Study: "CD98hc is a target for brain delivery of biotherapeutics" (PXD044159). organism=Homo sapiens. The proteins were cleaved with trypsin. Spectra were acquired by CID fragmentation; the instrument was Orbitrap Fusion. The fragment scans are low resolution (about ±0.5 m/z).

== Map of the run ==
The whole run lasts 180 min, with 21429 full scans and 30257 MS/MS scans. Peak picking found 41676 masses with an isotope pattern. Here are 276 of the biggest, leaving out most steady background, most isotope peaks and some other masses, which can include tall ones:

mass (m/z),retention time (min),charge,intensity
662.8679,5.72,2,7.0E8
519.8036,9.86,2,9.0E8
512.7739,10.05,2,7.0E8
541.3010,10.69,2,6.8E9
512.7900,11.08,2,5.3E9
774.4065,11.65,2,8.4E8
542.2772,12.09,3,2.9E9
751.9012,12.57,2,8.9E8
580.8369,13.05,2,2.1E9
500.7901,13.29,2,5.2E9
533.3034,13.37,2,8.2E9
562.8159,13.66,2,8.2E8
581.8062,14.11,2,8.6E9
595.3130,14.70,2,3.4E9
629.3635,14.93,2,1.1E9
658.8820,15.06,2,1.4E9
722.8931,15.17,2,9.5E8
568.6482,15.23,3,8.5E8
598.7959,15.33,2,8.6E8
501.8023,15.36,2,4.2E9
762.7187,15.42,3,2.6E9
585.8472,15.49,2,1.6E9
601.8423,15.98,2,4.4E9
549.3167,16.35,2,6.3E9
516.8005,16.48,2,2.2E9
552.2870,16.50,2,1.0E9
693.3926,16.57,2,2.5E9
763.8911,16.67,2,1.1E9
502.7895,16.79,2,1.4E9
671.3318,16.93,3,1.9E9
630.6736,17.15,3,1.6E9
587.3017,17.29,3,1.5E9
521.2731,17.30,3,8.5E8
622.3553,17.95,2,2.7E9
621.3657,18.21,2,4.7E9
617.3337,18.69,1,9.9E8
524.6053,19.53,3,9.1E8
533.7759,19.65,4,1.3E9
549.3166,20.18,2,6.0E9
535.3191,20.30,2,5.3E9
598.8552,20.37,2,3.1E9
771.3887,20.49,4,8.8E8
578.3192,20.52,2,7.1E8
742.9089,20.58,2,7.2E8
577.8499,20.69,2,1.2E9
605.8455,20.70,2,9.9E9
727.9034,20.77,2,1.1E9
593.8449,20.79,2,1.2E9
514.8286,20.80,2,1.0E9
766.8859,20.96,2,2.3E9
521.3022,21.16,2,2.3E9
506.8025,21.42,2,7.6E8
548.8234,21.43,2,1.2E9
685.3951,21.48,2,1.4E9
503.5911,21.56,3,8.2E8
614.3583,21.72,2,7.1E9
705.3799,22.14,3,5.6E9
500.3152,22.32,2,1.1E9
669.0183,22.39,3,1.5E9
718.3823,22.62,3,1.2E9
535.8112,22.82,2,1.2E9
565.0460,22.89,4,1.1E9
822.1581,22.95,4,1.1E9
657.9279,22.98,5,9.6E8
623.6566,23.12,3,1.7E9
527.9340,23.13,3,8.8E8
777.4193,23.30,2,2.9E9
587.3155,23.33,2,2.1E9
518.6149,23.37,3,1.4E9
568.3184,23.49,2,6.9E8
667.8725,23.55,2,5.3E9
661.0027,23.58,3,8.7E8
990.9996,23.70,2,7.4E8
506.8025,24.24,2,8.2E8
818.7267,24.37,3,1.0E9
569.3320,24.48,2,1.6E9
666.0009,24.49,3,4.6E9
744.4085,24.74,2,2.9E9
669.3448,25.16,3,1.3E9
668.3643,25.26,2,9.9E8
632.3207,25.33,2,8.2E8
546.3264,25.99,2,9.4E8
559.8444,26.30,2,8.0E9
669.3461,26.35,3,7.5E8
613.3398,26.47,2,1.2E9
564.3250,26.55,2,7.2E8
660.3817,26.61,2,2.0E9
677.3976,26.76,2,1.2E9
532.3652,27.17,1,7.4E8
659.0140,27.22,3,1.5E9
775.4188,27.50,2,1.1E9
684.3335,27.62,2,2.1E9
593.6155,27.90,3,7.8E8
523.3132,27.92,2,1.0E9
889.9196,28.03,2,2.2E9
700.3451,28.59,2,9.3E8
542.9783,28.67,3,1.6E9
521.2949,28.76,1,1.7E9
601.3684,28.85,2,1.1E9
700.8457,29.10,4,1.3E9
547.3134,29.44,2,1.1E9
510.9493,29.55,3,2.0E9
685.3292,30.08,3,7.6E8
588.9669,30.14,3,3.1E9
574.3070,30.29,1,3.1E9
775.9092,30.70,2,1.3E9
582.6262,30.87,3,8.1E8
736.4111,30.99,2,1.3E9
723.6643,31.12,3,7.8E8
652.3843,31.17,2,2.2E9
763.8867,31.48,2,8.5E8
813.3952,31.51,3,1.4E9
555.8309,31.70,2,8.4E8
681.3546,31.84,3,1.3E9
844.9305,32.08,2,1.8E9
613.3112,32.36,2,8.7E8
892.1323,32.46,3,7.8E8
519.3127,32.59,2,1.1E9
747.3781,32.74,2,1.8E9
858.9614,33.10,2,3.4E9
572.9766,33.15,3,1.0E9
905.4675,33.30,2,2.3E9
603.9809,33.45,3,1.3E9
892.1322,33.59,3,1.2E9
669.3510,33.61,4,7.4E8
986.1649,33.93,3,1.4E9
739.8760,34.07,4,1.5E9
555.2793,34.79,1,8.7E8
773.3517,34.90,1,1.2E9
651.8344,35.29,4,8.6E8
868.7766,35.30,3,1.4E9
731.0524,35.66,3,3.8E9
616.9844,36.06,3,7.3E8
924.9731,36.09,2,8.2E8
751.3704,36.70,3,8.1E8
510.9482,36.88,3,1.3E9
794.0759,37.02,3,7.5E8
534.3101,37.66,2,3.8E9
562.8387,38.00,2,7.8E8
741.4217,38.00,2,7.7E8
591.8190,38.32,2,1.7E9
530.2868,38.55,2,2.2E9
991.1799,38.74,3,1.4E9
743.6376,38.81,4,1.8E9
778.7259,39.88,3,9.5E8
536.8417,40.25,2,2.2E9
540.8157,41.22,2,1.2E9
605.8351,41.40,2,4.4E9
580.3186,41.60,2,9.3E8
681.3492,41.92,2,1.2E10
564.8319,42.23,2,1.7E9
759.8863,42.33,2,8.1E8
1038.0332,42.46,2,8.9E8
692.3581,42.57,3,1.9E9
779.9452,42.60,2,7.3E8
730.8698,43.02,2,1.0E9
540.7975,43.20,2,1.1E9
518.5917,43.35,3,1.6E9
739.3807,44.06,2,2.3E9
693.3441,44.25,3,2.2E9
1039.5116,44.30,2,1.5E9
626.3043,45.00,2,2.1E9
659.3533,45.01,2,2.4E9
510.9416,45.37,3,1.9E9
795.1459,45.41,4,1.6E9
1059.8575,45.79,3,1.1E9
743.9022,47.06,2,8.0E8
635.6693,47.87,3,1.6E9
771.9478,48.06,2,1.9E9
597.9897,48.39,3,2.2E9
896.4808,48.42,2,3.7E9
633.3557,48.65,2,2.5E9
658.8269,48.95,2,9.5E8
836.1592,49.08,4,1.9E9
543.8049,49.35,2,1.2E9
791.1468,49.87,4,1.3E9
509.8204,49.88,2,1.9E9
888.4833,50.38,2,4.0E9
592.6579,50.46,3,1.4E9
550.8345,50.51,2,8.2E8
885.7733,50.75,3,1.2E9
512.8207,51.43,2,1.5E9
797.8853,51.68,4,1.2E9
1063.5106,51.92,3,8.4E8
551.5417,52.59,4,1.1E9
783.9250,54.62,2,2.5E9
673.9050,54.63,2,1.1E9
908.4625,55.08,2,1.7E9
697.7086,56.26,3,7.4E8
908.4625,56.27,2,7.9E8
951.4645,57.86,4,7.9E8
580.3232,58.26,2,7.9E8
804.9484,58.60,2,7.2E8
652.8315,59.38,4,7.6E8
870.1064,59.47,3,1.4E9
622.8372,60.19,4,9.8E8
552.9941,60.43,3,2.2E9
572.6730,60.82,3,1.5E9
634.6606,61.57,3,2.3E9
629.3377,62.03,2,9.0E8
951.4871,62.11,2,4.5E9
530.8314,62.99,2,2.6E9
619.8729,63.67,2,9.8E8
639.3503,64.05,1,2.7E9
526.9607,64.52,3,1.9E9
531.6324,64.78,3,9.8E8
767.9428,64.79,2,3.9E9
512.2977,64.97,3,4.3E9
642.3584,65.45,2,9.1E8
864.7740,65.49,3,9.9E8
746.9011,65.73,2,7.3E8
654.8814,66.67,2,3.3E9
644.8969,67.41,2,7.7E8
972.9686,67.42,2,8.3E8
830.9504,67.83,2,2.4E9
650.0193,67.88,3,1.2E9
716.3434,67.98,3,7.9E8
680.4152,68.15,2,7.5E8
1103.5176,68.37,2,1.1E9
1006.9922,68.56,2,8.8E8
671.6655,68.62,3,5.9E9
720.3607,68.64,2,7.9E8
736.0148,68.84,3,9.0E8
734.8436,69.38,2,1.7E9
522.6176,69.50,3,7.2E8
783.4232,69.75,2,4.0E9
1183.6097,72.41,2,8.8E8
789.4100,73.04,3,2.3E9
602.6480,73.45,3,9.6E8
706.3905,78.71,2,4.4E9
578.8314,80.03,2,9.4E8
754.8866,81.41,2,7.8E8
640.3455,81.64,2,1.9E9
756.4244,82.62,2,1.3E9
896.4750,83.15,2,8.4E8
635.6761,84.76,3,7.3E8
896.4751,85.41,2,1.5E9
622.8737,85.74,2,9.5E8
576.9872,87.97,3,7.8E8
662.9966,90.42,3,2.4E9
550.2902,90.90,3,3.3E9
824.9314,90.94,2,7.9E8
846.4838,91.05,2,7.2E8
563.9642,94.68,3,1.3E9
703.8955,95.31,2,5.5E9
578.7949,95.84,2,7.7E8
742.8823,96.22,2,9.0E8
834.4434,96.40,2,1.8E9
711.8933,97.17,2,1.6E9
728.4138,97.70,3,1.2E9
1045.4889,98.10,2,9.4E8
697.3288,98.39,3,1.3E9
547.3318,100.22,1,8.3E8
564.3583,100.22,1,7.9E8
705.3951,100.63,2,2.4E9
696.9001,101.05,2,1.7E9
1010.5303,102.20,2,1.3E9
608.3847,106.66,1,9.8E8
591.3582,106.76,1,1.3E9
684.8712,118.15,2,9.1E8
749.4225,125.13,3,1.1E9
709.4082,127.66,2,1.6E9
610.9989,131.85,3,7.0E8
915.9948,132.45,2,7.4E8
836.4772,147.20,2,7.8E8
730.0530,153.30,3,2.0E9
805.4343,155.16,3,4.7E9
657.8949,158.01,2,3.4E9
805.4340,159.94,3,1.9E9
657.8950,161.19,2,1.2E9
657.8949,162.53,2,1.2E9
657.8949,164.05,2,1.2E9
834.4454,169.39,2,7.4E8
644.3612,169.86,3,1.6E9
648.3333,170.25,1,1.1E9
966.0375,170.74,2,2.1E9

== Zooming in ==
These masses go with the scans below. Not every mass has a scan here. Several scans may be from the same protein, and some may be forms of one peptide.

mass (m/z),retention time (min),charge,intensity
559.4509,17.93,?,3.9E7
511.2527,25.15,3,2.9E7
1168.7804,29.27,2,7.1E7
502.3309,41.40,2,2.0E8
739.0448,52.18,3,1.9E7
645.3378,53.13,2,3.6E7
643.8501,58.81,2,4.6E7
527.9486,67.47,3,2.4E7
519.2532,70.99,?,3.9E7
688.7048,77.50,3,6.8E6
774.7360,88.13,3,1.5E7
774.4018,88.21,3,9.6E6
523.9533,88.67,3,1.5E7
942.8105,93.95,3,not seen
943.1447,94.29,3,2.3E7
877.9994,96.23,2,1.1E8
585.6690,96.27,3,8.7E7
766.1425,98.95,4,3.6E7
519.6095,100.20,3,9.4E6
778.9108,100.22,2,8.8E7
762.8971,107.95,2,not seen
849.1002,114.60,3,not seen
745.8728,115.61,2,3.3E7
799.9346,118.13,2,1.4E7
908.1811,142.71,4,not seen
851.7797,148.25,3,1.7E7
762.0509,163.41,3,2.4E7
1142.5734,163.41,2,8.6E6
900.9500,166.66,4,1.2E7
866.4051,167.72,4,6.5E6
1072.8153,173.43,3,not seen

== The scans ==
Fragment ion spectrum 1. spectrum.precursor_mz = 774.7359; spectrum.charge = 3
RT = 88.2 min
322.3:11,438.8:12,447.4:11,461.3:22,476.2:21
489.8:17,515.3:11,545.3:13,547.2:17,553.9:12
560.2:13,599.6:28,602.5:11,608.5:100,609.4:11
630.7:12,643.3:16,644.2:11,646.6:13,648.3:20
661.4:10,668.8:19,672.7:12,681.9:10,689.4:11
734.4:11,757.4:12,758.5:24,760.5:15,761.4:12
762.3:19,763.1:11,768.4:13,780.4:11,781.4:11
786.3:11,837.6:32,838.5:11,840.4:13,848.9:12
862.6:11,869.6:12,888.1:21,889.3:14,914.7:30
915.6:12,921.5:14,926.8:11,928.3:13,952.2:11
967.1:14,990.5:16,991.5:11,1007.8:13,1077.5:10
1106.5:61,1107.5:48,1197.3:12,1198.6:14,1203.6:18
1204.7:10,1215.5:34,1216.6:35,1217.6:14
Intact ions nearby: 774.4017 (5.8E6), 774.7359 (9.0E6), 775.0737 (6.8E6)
Suggested sequence: (tmt)-TLAENYGQPGATQITASVDR with an M+1 precursor (firm, 99%)
Explained peaks:
- y12²⁺, 608.5
- b8, 1106.5
- b8 isotope, 1107.5
- y12, 1215.5
- b14²⁺, 837.6
- b16-H2O²⁺, 914.7
- b5, 758.5
- b15²⁺, 888.1
- y4, 476.2
- y6, 648.3
- b9, 1203.6
- y5, 547.2
- y9, 990.5
- b6, 921.5
- y12-NH3, 1198.6
- b17²⁺, 967.1
- parent-H2O³⁺, 768.4
- y11²⁺, 560.2
- b10²⁺, 630.7
- y9 isotope, 991.5
- b3, 515.3
- b9 isotope, 1204.7

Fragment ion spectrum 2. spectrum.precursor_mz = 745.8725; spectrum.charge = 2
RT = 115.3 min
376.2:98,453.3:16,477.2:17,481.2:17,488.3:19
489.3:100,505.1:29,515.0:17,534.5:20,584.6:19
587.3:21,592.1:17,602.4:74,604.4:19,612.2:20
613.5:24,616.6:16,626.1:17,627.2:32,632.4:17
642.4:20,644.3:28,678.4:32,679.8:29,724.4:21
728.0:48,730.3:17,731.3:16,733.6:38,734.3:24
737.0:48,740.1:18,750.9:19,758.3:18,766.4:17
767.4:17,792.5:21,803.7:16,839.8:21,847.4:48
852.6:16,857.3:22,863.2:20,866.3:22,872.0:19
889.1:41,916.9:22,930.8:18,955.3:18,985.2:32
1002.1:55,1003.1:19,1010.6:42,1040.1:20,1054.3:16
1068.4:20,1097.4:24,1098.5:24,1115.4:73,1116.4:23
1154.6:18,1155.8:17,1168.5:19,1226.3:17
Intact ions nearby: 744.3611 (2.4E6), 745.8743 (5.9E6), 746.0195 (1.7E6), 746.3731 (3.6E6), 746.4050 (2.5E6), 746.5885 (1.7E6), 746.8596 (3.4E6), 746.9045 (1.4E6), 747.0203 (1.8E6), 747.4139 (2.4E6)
Suggested sequence: DSDYYNMLLK(tmt) (firm, 99%)
Explained peaks:
- y2, 489.3
- y1, 376.2
- y3, 602.4
- b9, 1115.4
- b8, 1002.1
- parent-H2O²⁺, 737.0
- y5, 847.4
- y6, 1010.6
- b7, 889.1
- y4, 733.6
- b5, 644.3
- b9-H2O, 1097.4
- b9 isotope, 1116.4
- y7²⁺, 587.3
- b8 isotope, 1003.1
- b6-H2O, 740.1
- b6, 758.3
- b5-H2O, 626.1
- b4, 481.2

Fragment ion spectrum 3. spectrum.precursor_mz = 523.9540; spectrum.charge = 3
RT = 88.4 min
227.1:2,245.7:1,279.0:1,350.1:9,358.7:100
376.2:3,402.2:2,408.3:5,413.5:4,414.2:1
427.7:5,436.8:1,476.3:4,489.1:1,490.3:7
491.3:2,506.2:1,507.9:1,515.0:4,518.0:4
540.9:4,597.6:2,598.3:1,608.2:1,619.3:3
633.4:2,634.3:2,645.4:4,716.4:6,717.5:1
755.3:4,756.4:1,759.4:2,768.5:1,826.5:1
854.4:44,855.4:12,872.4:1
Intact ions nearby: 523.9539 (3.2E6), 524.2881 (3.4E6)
Suggested sequence: DIHELFVPENK(tmt) (firm, 99%)
Explained peaks:
- y4²⁺, 358.7
- b7, 854.4
- b7 isotope, 855.4
- y2, 490.3
- y4, 716.4
- y5²⁺, 408.3
- b7²⁺, 427.7
- b9²⁺, 540.9
- b6, 755.3
- b8²⁺, 476.3
- parent-H2O³⁺, 518.0
- y1, 376.2
- y3, 619.3
- y2 isotope, 491.3
- y4 isotope, 717.5
- b5, 608.2
- b6 isotope, 756.4

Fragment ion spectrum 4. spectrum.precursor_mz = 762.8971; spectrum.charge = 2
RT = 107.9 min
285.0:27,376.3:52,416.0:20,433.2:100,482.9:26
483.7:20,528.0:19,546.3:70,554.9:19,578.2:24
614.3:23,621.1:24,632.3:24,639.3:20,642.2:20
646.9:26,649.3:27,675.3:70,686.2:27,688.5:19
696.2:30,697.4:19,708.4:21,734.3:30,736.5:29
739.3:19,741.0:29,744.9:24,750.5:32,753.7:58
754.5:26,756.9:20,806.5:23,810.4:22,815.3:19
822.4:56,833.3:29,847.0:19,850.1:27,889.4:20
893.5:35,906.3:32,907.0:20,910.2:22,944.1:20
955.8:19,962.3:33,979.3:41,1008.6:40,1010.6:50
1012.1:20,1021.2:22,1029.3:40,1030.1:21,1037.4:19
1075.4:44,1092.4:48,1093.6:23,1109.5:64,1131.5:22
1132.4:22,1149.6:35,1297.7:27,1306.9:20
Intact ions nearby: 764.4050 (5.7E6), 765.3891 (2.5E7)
Suggested sequence: NLGMTDAFELGK(tmt) (firm, 99%)
Explained peaks:
- y2, 433.2
- y3, 546.3
- y4, 675.3
- y8, 1109.5
- parent-H2O²⁺, 753.7
- y5, 822.4
- y1, 376.3
- b10, 1092.4
- b10-NH3, 1075.4
- b9, 979.3
- y7, 1008.6
- y6, 893.5
- b9-NH3, 962.3
- b8-NH3, 833.3
- y10²⁺, 649.3
- y10, 1297.7
- b3, 285.0
- b7-NH3, 686.2
- b6, 632.3
- b6-H2O, 614.3
- b10 isotope, 1093.6
- b11-NH3, 1132.4
- b11-H2O, 1131.5
- b4, 416.0

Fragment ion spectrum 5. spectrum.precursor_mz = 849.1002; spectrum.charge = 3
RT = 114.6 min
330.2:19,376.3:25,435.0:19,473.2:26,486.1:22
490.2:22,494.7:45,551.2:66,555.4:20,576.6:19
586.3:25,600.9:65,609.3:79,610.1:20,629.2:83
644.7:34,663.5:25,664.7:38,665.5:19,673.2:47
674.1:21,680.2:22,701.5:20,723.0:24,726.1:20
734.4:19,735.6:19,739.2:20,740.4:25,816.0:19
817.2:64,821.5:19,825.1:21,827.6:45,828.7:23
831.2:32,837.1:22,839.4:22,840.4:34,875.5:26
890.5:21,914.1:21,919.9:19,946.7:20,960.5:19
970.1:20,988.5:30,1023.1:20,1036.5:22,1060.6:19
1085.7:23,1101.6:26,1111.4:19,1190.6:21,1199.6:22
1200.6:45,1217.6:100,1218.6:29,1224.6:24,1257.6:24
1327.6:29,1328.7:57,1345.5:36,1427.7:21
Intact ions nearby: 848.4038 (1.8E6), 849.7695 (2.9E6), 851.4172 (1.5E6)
Suggested sequence: (tmt)-DSNTDILLVGAPM(ox)YM(ox)GTEK(tmt) (good, 90%)
Explained peaks:
- y8, 1217.6
- b10²⁺ or b4-H2O, 629.2
- y8²⁺, 609.3
- b9²⁺, 600.9
- b11, 1328.7
- y10²⁺, 673.2
- b9, 1200.6
- y10, 1345.5
- y9²⁺, 644.7
- b7, 988.5
- y8 isotope, 1218.6
- b6, 875.5
- b8, 1101.6
- y4, 663.5
- y1, 376.3
- b10, 1257.6
- y11²⁺, 723.0
- b18²⁺, 1085.7
- y8-H2O, 1199.6
- y11-NH3, 1427.7
- a7, 960.5

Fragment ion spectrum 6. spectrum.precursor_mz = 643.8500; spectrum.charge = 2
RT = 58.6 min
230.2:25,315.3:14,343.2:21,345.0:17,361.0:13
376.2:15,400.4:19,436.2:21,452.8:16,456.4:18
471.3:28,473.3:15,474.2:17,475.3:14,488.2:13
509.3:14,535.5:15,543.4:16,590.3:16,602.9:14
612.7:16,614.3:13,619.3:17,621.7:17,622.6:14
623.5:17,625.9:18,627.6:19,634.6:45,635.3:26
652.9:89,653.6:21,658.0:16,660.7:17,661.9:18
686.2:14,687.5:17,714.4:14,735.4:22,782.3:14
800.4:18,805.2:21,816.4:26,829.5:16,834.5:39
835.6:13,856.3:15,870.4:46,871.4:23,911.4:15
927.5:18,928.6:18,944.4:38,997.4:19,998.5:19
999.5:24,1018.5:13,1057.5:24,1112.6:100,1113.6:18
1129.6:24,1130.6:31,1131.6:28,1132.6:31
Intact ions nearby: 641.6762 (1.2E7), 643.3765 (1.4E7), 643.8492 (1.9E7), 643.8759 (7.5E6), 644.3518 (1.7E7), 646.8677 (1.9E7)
Suggested sequence: (tmt)-IQYTVYDR (firm, 99%)
Explained peaks:
- b7, 1112.6
- parent-H2O²⁺, 634.6
- b5, 834.5
- y7, 944.4
- b2, 471.3
- y6, 816.4
- b4, 735.4
- y3-NH3, 436.2
- b1, 343.2
- b7 isotope, 1113.6
- a1, 315.3
- b5 isotope, 835.6

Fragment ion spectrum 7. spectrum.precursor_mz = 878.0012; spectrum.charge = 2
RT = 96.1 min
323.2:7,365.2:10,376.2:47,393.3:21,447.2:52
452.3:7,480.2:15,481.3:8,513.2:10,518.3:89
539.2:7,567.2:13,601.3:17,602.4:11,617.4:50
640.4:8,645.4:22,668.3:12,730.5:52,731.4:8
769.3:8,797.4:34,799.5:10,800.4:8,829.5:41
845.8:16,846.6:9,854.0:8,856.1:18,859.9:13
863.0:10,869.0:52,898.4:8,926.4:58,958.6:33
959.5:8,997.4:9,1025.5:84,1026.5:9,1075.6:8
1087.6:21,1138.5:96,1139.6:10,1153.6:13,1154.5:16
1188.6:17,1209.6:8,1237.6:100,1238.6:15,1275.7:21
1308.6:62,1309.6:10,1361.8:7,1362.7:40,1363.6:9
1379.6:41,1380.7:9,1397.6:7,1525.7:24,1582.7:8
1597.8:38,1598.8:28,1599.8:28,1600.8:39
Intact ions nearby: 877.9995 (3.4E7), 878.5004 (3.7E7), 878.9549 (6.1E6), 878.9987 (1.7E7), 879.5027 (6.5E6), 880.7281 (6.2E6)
Suggested sequence: (tmt)-YSSTEEVLVAAK(tmt) (firm, 99%)
Explained peaks:
- b9, 1237.6
- b8, 1138.5
- y3, 518.3
- b7, 1025.5
- b10, 1308.6
- b6, 926.4
- parent-H2O²⁺, 869.0
- y5, 730.5
- y2, 447.2
- y4, 617.4
- y1, 376.2
- y6, 829.5
- b11, 1379.6
- y11, 1362.7
- b5, 797.4
- y7, 958.6
- y10, 1275.7
- b1, 393.3
- y8, 1087.6
- y9, 1188.6
- b9 isotope, 1238.6
- b2, 480.2
- b3, 567.2
- b4, 668.3
- b8 isotope, 1139.6
- b10 isotope, 1309.6
- a1, 365.2
- b7 isotope, 1026.5
- b11 isotope, 1380.7
- y11 isotope, 1363.6
- y5 isotope, 731.4
- a6, 898.4
- a5, 769.3
- a4, 640.4
- a9, 1209.6
- y7 isotope, 959.5
- b11-H2O, 1361.8
- a3, 539.2
- a2, 452.3

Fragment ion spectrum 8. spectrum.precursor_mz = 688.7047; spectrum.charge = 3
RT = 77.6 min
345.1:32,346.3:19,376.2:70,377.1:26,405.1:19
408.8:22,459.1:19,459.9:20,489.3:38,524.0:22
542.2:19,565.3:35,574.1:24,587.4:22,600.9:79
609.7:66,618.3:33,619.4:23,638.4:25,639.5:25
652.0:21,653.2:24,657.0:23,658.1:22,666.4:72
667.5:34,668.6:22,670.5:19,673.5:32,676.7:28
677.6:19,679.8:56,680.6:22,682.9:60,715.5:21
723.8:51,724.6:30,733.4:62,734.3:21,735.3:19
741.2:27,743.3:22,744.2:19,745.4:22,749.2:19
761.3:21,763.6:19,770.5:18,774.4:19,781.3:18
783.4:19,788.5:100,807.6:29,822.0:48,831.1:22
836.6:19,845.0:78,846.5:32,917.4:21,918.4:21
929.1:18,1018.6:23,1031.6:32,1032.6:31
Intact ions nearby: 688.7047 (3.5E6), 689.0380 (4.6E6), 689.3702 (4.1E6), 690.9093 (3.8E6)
Suggested sequence: (tmt)-SAQHYTETALDEIK(tmt) (firm, 99%)
Explained peaks:
- b12²⁺, 788.5
- b13²⁺, 845.0
- b10²⁺, 666.4
- y1, 376.2
- b9²⁺, 609.7
- y4, 733.4
- parent-H2O³⁺, 682.9
- b11²⁺, 723.8
- y2, 489.3
- y3, 618.3
- y5, 846.5
- y1 isotope, 377.1
- b4, 653.2
- y7, 1018.6
- b7²⁺, 524.0
- b5²⁺, 408.8
- y4 isotope, 734.3
- b6 or y6, 917.4

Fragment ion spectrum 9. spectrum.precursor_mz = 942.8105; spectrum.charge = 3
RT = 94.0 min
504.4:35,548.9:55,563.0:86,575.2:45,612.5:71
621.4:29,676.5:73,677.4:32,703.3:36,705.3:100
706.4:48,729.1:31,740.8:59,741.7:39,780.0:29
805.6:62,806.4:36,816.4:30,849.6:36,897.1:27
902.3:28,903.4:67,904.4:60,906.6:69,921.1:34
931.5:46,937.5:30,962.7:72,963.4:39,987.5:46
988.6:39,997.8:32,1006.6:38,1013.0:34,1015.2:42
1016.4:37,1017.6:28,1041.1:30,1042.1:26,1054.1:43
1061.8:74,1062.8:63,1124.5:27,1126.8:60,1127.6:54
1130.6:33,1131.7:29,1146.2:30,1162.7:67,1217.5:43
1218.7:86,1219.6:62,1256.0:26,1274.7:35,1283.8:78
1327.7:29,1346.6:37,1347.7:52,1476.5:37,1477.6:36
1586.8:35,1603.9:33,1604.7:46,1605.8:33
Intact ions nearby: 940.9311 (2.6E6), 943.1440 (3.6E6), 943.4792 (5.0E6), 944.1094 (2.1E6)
Suggested sequence: (tmt)-SYGPAPGAGHVQEESNLSLQALESR (firm, 99%)
Explained peaks:
- b5, 705.3
- b22²⁺, 1218.7
- b10²⁺, 563.0
- y20²⁺, 1061.8
- b12²⁺, 676.5
- b17²⁺, 962.7
- b11²⁺, 612.5
- y8, 903.4
- b14²⁺, 805.6
- b20²⁺, 1126.8
- b13²⁺, 740.8
- b5 isotope, 706.4
- b9, 987.5
- y5, 575.2
- y11, 1217.5
- y12, 1346.6
- y6, 703.3
- y4, 504.4
- y19²⁺, 1013.0
- y10, 1130.6
- y14, 1603.9
- y7, 816.4
- y10 isotope, 1131.7
- a8, 902.3
- b16-H2O²⁺, 897.1
- b10, 1124.5
- y24²⁺, 1256.0

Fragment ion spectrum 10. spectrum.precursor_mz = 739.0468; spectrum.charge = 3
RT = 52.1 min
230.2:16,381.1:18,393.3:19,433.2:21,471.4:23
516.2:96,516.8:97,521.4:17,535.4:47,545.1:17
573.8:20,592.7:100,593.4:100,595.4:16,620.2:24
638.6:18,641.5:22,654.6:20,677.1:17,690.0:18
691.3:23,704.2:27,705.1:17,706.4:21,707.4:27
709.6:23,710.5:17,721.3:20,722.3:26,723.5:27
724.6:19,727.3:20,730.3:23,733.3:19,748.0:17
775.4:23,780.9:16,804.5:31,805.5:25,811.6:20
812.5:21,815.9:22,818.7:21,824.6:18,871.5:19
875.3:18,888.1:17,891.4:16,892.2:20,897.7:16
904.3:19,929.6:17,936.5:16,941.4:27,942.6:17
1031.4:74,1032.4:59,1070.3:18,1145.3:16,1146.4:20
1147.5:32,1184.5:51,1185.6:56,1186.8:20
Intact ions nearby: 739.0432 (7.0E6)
Suggested sequence: (tmt)-YQVAIHQDPPDEC(cam)GK(tmt) (firm, 99%)
Explained peaks:
- y3, 593.4
- b8²⁺, 592.7
- y7²⁺, 516.2
- y7, 1031.4
- y7 isotope, 1032.4
- b8, 1184.5
- b7²⁺, 535.4
- b5, 804.5
- b6, 941.4
- y4-H2O, 704.2
- y4, 722.3
- b3, 620.2
- b4, 691.3
- b6²⁺ or y10³⁺, 471.4
- b9²⁺, 641.5
- y10²⁺, 706.4
- y2, 433.2
- y8, 1146.4
- b13²⁺, 892.2
- y8²⁺, 573.8
- b1, 393.3
- parent-H2O³⁺, 733.3
- b10²⁺, 690.0
- b2, 521.4
- b6 isotope, 942.6

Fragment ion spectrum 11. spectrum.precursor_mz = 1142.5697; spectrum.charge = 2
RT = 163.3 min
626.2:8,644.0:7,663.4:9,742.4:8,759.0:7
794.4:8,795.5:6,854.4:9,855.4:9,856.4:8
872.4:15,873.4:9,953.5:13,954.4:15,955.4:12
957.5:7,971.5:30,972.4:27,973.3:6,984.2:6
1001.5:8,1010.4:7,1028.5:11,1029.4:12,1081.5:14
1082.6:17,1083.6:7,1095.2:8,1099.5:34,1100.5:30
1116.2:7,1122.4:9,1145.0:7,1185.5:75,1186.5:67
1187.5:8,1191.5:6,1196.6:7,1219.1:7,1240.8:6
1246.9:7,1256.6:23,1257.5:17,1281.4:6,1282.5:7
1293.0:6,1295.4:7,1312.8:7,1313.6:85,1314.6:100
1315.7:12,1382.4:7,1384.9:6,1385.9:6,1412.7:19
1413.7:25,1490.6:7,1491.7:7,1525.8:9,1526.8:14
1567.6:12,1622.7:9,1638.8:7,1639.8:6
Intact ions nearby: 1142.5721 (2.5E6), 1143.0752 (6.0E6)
Suggested sequence: DSNTDILLVGAPMYMGTEK(tmt) (firm, 99%)
Explained peaks:
- y10, 1313.6
- y8, 1185.5
- y8 isotope, 1186.5
- b11, 1099.5
- b9, 971.5
- b11 isotope, 1100.5
- y9, 1256.6
- y11, 1412.7
- y9 isotope, 1257.5
- b9-NH3, 954.4
- b8, 872.4
- b11-H2O, 1081.5
- b9-H2O, 953.5
- b9-NH3 isotope, 955.4
- b10, 1028.5
- y4, 663.4
- b8-NH3, 855.4
- y12, 1525.8
- b8-H2O, 854.4
- b8 isotope, 873.4
- b7-NH3, 742.4
- y5, 794.4
- y13, 1638.8
- b14 isotope, 1491.7
- b12, 1196.6
- y6, 957.5
- b10-H2O, 1010.4
- b14, 1490.6
- y13 isotope, 1639.8

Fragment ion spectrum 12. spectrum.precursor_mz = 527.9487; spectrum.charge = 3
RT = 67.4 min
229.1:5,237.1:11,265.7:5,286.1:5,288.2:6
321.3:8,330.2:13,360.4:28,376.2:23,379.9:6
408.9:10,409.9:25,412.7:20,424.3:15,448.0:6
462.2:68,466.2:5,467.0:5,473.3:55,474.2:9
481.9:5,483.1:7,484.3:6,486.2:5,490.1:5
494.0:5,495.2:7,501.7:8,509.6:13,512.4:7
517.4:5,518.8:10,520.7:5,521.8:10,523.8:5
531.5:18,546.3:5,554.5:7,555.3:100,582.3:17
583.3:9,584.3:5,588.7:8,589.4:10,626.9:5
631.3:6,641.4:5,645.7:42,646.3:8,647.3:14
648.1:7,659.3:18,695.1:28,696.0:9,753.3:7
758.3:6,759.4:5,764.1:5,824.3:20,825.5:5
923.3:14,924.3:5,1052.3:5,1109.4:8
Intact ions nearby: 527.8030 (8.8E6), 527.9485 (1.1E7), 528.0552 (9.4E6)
Suggested sequence: (tmt)-GWWEM(ox)K(tmt)DR (speculative, 35%); or (tmt)-LEQYC(cam)GEPK(tmt) (speculative, 15%)
Explained peaks under the best match:
- y6²⁺, 555.3
- y5²⁺, 462.2
- b2, 473.3
- b3, 659.3
- y5, 923.3
- y3, 647.3
- b3²⁺, 330.2
- b2²⁺, 237.1
- b2 isotope, 474.2
- y6, 1109.4
- y3 isotope, 648.1
- a3, 631.3
- y5 isotope, 924.3

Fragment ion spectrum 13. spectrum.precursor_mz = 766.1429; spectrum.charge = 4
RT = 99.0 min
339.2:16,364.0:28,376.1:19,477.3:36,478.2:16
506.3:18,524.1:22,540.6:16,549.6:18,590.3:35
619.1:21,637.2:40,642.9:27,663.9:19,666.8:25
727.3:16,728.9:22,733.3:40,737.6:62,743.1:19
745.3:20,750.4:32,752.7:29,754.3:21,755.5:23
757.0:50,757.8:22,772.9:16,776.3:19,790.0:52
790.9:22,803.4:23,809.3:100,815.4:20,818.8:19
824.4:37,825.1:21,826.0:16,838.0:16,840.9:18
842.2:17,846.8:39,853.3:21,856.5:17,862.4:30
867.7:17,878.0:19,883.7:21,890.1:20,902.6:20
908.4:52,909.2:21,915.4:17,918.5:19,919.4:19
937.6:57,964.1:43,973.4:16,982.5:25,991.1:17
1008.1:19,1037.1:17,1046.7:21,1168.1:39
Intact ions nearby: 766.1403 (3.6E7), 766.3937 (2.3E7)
Suggested sequence: GGHSGQLGPSSVAPSFRPEDELEHLTK(tmt) (firm, 99%)
Explained peaks:
- y20³⁺, 809.3
- y24³⁺, 937.6
- y23³⁺, 908.4
- y19³⁺, 790.0
- y14²⁺, 964.1
- b7, 637.2
- y21³⁺, 846.8
- b23²⁺, 1168.1
- y2, 477.3
- y3, 590.3
- b25³⁺, 862.4
- b20²⁺, 982.5
- b6, 524.1
- y17³⁺, 728.9
- b7-H2O, 619.1
- y1, 376.1
- y5, 856.5
- y13²⁺, 915.4
- y4, 727.3
- b4, 339.2

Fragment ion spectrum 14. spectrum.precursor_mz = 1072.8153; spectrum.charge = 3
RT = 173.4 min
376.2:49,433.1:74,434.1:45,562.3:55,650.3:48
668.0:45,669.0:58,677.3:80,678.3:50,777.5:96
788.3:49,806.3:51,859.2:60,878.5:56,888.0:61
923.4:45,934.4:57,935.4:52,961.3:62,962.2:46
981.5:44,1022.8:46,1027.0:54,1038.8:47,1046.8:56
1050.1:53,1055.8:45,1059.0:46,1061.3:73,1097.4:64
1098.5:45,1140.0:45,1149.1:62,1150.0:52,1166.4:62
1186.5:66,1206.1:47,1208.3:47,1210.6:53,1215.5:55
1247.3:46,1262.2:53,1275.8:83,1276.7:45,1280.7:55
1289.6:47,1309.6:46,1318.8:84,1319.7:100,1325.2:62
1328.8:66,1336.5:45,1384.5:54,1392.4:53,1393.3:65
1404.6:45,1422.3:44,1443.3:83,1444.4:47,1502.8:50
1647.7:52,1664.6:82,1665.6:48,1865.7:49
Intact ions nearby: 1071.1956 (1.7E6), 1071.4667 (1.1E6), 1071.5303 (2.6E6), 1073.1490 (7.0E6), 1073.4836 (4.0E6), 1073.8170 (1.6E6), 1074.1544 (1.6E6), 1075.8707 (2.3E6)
Suggested sequence: NSMTFSGPVEDMFGYTVQQYENEEGK(tmt) (firm, 99%)
Explained peaks:
- y21²⁺, 1318.8
- y2, 433.1
- y7, 1097.4
- y14²⁺, 961.3
- y6, 934.4
- y3, 562.3
- b24²⁺ or y22²⁺, 1392.4
- y1, 376.2
- b6, 668.0
- y7 isotope, 1098.5

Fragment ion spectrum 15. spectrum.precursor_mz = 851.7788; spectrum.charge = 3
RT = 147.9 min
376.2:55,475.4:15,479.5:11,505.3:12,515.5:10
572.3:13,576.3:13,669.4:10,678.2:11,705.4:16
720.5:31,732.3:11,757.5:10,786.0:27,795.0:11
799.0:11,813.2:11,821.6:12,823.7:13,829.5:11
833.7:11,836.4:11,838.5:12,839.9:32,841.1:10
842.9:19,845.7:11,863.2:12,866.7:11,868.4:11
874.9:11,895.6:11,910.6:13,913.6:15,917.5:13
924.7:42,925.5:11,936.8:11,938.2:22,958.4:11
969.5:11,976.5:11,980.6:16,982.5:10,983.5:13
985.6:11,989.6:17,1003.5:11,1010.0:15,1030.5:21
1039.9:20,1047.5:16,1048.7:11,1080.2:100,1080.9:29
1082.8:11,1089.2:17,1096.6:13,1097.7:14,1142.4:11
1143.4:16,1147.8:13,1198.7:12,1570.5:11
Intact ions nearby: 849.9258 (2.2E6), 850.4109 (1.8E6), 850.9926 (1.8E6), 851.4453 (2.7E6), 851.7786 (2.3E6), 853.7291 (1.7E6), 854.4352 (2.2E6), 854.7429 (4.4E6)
Suggested sequence: (tmt)-ADNDAGNAAIDSLLNYETVK(tmt) with an M+1 precursor (tentative, 60%); or (tmt)-ADNDAGNAAIDSLLN(deam)YETVK(tmt) (speculative, 20%)
Explained peaks under the best match:
- b19-H2O²⁺, 1080.2
- y1, 376.2
- b16²⁺, 924.7
- b13-H2O²⁺, 720.5
- b14²⁺, 786.0
- b18-H2O²⁺, 1030.5
- b18²⁺, 1039.9
- b15²⁺, 842.9
- b19²⁺, 1089.2
- y4, 705.4
- y2, 475.4
- b10²⁺, 572.3
- y3, 576.3
- y13²⁺, 833.7
- y5, 868.4
- b10, 1142.4
- b8, 958.4
- parent-H2O³⁺, 845.7
- y6, 982.5

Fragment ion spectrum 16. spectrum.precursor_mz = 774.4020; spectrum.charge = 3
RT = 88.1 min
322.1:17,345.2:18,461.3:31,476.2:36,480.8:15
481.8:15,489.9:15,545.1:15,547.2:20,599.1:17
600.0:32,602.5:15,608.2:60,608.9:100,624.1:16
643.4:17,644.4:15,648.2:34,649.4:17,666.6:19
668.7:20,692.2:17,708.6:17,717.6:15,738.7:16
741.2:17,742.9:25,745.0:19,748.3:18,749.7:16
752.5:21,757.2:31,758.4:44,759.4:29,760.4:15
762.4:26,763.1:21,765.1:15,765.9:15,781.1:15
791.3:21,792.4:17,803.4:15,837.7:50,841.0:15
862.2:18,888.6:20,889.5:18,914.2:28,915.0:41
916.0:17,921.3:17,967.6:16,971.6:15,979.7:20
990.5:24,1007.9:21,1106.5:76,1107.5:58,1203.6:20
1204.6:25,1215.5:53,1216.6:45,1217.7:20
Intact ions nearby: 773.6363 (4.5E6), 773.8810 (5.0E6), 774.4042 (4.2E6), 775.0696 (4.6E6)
Suggested sequence: (tmt)-TLAENYGQPGATQITASVDR (firm, 99%)
Explained peaks:
- b8, 1106.5
- y12²⁺, 608.2
- b8 isotope, 1107.5
- y12, 1215.5
- b14²⁺, 837.7
- y12 isotope, 1216.6
- b5, 758.4
- y4, 476.2
- y6, 648.2
- b6²⁺, 461.3
- y9, 990.5
- b9, 1203.6
- y5, 547.2
- b11²⁺, 666.6
- b13²⁺, 781.1

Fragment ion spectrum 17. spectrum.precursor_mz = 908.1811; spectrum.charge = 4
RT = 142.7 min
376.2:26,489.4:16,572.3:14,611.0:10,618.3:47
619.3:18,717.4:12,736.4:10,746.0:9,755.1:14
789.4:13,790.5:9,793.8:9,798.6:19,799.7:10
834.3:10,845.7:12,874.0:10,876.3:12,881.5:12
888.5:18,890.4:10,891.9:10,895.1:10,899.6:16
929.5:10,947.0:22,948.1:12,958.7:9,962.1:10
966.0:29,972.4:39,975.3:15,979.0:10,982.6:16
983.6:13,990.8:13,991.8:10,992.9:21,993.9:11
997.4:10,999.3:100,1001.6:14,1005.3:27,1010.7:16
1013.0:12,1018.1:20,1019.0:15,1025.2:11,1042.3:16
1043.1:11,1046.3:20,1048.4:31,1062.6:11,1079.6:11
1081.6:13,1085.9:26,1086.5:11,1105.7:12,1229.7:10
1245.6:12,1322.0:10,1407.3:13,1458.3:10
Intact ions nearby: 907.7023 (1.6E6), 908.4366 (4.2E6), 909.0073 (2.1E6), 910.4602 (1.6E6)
Suggested sequence: C(cam)FGFVTYSNVEEADAAMAASPHAVDGNTVELK(tmt) (good, 90%)
Explained peaks:
- y3, 618.3
- a9, 1048.4
- y1, 376.2
- b17²⁺, 947.0
- b19²⁺, 1018.1
- y13²⁺, 798.6
- y3 isotope, 619.3
- y2, 489.4
- b18²⁺, 982.6
- y12²⁺, 755.1
- b16²⁺, 881.5
- y4, 717.4
- y8-H2O, 1086.5
- b5, 611.0
- y24³⁺, 890.4

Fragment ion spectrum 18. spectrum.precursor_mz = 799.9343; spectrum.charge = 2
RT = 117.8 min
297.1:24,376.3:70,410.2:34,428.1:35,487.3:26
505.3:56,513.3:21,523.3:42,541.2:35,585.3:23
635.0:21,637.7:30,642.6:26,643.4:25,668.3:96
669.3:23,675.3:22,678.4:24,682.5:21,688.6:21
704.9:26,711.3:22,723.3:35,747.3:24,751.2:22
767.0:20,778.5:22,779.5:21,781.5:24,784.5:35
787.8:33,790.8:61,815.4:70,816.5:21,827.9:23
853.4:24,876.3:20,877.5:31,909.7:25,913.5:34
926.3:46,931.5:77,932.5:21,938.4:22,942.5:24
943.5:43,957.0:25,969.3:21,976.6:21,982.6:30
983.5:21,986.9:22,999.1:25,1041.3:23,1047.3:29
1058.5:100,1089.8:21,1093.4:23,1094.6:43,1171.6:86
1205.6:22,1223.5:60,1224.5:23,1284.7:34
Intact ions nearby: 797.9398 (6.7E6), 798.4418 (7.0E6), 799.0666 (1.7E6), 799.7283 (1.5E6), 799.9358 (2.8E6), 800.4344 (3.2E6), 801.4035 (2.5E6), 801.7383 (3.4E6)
Suggested sequence: TAAALLDQFYEK(tmt) (firm, 99%)
Explained peaks:
- y6, 1058.5
- y3, 668.3
- y7, 1171.6
- b9, 931.5
- y4, 815.4
- y1, 376.3
- parent-H2O²⁺, 790.8
- b11, 1223.5
- y2, 505.3
- b10, 1094.6
- y5, 943.5
- b6-H2O, 523.3
- b6, 541.2
- b8, 784.5
- y8, 1284.7
- b5-H2O, 410.2
- y2-H2O, 487.3
- b4-H2O, 297.1
- y9²⁺, 678.4
- y3 isotope, 669.3
- b11 isotope, 1224.5
- b11-H2O, 1205.6
- y4 isotope, 816.5
- a6, 513.3
- b9 isotope, 932.5

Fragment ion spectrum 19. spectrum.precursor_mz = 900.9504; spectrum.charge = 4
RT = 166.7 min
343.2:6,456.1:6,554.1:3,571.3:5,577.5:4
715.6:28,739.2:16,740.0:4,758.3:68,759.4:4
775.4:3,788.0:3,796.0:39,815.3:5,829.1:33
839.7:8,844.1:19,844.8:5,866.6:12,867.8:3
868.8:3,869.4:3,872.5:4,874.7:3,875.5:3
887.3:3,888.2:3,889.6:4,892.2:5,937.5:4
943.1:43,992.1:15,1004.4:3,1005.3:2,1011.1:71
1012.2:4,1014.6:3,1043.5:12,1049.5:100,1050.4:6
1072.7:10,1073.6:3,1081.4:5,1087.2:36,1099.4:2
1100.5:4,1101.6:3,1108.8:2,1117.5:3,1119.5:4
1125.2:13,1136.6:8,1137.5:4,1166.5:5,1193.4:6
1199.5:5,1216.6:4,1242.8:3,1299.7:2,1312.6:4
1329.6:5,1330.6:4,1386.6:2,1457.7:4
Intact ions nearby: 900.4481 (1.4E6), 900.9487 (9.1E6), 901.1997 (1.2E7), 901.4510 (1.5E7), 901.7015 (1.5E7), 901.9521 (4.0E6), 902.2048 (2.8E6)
Suggested sequence: DLNLDGFNDIVIGAPLEDDHGGAVYIYHGSGK(tmt) (good, 90%)
Explained peaks:
- y28³⁺, 1049.5
- y27³⁺, 1011.1
- y20³⁺ or b7-NH3, 758.3
- y25³⁺, 943.1
- y21³⁺, 796.0
- y29³⁺, 1087.2
- y22³⁺, 829.1
- y18³⁺, 715.6
- y19³⁺, 739.2
- y26³⁺, 992.1
- y30³⁺, 1125.2
- y23³⁺, 866.6
- y28-H2O³⁺ or y28-NH3³⁺, 1043.5
- y18²⁺, 1072.7
- b3, 343.2
- b4, 456.1
- b11-NH3, 1199.5
- b12, 1329.6
- b5, 571.3
- b10-NH3, 1100.5
- b12 isotope, 1330.6
- b12-NH3, 1312.6
- b11, 1216.6
- b14, 1457.7
- y22²⁺, 1242.8
- b7, 775.4
- b10, 1117.5
- b9, 1004.4
- b10-NH3 isotope, 1101.6
- b13, 1386.6

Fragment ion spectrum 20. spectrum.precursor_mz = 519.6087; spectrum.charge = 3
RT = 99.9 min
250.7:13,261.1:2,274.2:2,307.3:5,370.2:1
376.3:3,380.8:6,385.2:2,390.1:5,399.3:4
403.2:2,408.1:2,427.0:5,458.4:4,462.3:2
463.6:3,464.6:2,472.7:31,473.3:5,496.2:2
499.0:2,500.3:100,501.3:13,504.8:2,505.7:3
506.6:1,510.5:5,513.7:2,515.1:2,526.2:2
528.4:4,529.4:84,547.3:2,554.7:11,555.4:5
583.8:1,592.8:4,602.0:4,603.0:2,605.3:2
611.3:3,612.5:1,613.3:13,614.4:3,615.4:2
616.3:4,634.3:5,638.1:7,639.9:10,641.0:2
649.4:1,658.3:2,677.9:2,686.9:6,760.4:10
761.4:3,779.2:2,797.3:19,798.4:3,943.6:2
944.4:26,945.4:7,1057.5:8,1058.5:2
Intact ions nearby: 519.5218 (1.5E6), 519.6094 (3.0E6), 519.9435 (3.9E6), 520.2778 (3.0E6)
Suggested sequence: (tmt)-STESYFIPEVR (firm, 99%)
Explained peaks:
- y4, 500.3
- b7²⁺, 529.4
- b6²⁺, 472.7
- b6, 944.4
- b5, 797.3
- y4 isotope, 501.3
- y5, 613.3
- y4²⁺, 250.7
- y6, 760.4
- b7, 1057.5
- b6 isotope, 945.4
- y6²⁺, 380.8
- b4, 634.3
- y5²⁺, 307.3
- b5²⁺, 399.3
- b4-H2O, 616.3
- b5 isotope, 798.4
- y5 isotope, 614.4
- y6 isotope, 761.4
- y8²⁺, 505.7
- b3, 547.3
- b7 isotope, 1058.5

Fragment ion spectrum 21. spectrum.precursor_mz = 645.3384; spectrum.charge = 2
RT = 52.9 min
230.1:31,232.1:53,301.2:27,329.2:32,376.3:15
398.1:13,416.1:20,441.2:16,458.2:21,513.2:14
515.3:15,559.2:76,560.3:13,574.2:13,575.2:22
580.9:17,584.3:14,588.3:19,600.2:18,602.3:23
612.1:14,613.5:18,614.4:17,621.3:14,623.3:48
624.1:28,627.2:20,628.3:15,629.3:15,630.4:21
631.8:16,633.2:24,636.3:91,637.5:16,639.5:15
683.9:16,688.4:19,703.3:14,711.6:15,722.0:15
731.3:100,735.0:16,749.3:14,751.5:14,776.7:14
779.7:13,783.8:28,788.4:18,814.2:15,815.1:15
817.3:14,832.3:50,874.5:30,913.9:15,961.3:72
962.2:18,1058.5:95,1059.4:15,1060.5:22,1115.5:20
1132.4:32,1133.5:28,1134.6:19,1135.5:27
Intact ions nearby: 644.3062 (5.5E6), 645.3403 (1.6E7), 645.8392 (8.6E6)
Suggested sequence: (tmt)-VSWETPEGR (firm, 99%)
Explained peaks:
- b4, 731.3
- b7, 1058.5
- parent-H2O²⁺, 636.3
- y5, 559.2
- y8, 961.3
- y2, 232.1
- b5, 832.3
- b1, 329.2
- y7, 874.5
- a1, 301.2
- b3, 602.3
- y4, 458.2
- b2, 416.1
- b8, 1115.5
- y6, 688.4
- y8 isotope, 962.2
- y4-NH3, 441.2
- b7 isotope, 1059.4
- a4, 703.3
- b3-H2O, 584.3
- y5 isotope, 560.3
- a3, 574.2
- b2-H2O, 398.1

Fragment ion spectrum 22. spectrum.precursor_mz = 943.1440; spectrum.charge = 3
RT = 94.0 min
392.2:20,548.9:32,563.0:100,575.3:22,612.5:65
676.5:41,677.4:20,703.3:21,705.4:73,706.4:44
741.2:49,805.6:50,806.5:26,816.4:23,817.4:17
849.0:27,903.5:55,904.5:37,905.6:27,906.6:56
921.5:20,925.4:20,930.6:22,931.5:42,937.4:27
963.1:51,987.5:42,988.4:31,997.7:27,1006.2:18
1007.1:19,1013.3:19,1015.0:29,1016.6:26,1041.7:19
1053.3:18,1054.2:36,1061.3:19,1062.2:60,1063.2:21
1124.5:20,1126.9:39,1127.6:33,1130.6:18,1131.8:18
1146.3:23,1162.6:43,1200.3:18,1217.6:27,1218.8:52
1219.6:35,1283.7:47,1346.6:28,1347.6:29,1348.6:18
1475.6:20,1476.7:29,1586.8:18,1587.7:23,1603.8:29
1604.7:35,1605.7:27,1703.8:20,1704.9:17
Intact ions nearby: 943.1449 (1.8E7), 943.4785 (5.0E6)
Against scan 9, the neutral mass is about 1.00 Da heavier. The peaks in common include scan 9's b17²⁺, b20²⁺, y5, y6, y7, y8, y19²⁺ and y20²⁺.
Suggested sequence: (tmt)-SYGPAPGAGHVQEESN(deam)LSLQALESR (tentative, 50%); or (tmt)-SYGPAPGAGHVQ(deam)EESNLSLQALESR (tentative, 40%)
Explained peaks under the best match:
- b10²⁺, 563.0
- b5, 705.4
- b11²⁺, 612.5
- y20²⁺, 1062.2
- b16²⁺, 906.6
- y8, 903.5
- b17²⁺, 963.1
- b14²⁺, 805.6
- b13²⁺, 741.2
- b23²⁺, 1283.7
- b21²⁺, 1162.6
- b9, 987.5
- b12²⁺, 676.5
- b20²⁺, 1126.9
- y8 isotope, 904.5
- b19-H2O²⁺, 1054.2
- y14, 1604.7
- b9 isotope, 988.4
- y12, 1347.6
- y13, 1476.7
- b15²⁺, 849.0
- y14 isotope, 1605.7
- parent-H2O³⁺, 937.4
- b18-H2O²⁺, 997.7
- y9, 1016.6
- y22²⁺, 1146.3
- y7, 816.4
- y14-NH3, 1587.7
- b8, 930.6
- y5, 575.3
- y6, 703.3
- b10, 1124.5
- y15, 1703.8
- y19²⁺, 1013.3
- y14-H2O, 1586.8
- y12 isotope, 1348.6
- y15 isotope, 1704.9

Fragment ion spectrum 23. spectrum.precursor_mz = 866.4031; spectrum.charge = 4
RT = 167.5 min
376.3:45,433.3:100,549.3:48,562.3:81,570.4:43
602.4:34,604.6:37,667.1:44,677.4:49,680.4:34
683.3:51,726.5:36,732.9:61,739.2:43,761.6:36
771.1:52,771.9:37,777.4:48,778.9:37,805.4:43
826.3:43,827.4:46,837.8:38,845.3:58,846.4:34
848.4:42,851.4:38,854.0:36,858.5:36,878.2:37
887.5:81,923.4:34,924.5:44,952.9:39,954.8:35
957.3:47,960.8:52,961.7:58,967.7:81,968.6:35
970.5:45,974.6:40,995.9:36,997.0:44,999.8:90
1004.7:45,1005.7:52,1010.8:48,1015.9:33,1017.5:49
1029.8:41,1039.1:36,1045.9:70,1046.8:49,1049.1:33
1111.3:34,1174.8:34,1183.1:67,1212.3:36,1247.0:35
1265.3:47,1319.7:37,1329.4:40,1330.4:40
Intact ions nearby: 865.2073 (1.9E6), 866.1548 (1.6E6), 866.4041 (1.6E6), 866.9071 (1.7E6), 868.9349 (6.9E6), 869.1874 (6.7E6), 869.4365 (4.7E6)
Suggested sequence: (tmt)-NSM(ox)TFSGPVEDMFGYTVQQYENEEGK(tmt) with an M+1 precursor (fair, 75%); or (tmt)-NSMTFSGPVEDM(ox)FGYTVQQYENEEGK(tmt) with an M+1 precursor (speculative, 10%); or (tmt)-NSMTFSGP(ox)VEDMFGYTVQQYENEEGK(tmt) with an M+1 precursor (speculative, 5%)
Explained peaks under the best match:
- y2, 433.3
- y13²⁺, 887.5
- y3, 562.3
- b19²⁺, 1183.1
- b16²⁺, 1005.7
- y1, 376.3
- b7, 970.5
- b5, 826.3
- y5, 805.4
- b21²⁺, 1329.4
- y19²⁺, 1247.0

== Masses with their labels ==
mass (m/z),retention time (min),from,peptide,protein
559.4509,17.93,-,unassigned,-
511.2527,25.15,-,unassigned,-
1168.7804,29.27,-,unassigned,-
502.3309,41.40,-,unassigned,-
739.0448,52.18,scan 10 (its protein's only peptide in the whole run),(tmt)-YQVAIHQDPPDEC(cam)GK(tmt),ATE1 (rests on one peptide)
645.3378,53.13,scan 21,(tmt)-VSWETPEGR,SRPX
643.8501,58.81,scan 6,(tmt)-IQYTVYDR,SRPX
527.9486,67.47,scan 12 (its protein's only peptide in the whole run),(tmt)-GWWEM(ox)K(tmt)DR (only a guess),"SULT1C2, if the peptide is right (rests on one peptide)"
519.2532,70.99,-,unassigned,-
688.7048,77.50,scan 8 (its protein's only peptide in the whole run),(tmt)-SAQHYTETALDEIK(tmt),SRPK2 (rests on one peptide)
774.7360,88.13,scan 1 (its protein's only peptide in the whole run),(tmt)-TLAENYGQPGATQITASVDR with an M+1 precursor,TSPAN11 (rests on one peptide)
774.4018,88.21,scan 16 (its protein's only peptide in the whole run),(tmt)-TLAENYGQPGATQITASVDR,TSPAN11 (rests on one peptide)
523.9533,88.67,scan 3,DIHELFVPENK(tmt),PAPSS2
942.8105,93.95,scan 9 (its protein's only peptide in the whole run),(tmt)-SYGPAPGAGHVQEESNLSLQALESR,AIMP2 (rests on one peptide)
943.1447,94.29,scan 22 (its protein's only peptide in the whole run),(tmt)-SYGPAPGAGHVQEESN(deam)LSLQALESR (site uncertain),AIMP2 (rests on one peptide)
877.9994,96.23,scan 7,(tmt)-YSSTEEVLVAAK(tmt),ITGA1
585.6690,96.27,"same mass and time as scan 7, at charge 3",(tmt)-YSSTEEVLVAAK(tmt),ITGA1
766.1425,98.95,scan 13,GGHSGQLGPSSVAPSFRPEDELEHLTK(tmt),LPP
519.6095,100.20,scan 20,(tmt)-STESYFIPEVR,PECAM1
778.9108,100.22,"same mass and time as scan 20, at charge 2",(tmt)-STESYFIPEVR,PECAM1
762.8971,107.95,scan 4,NLGMTDAFELGK(tmt),SERPINB6
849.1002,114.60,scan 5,(tmt)-DSNTDILLVGAPM(ox)YM(ox)GTEK(tmt),ITGA1
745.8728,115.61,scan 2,DSDYYNMLLK(tmt),AP2B1
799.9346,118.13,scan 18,TAAALLDQFYEK(tmt),SRPX
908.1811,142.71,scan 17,C(cam)FGFVTYSNVEEADAAMAASPHAVDGNTVELK(tmt),HNRNPA0
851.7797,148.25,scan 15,(tmt)-ADNDAGNAAIDSLLNYETVK(tmt) with an M+1 precursor (uncertain),ABCB7
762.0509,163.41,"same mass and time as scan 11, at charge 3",DSNTDILLVGAPMYMGTEK(tmt),ITGA1
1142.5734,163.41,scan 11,DSNTDILLVGAPMYMGTEK(tmt),ITGA1
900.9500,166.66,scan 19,DLNLDGFNDIVIGAPLEDDHGGAVYIYHGSGK(tmt),ITGA1
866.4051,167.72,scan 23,(tmt)-NSM(ox)TFSGPVEDMFGYTVQQYENEEGK(tmt) with an M+1 precursor (site uncertain),ITGA1
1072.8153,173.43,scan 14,NSMTFSGPVEDMFGYTVQQYENEEGK(tmt),ITGA1

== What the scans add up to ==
- Scans 5, 7, 11, 14, 19 and 23: 4 peptides of Integrin alpha-1 (ITGA1, P56199). These scans cover residues 35-60, 227-238, 502-520 and 580-611 of its 1179 residues.
- Scans 6, 18 and 21: 3 peptides of Sushi repeat-containing protein SRPX (SRPX, P78539). These scans cover residues 201-209, 237-244 and 328-339 of its 464 residues.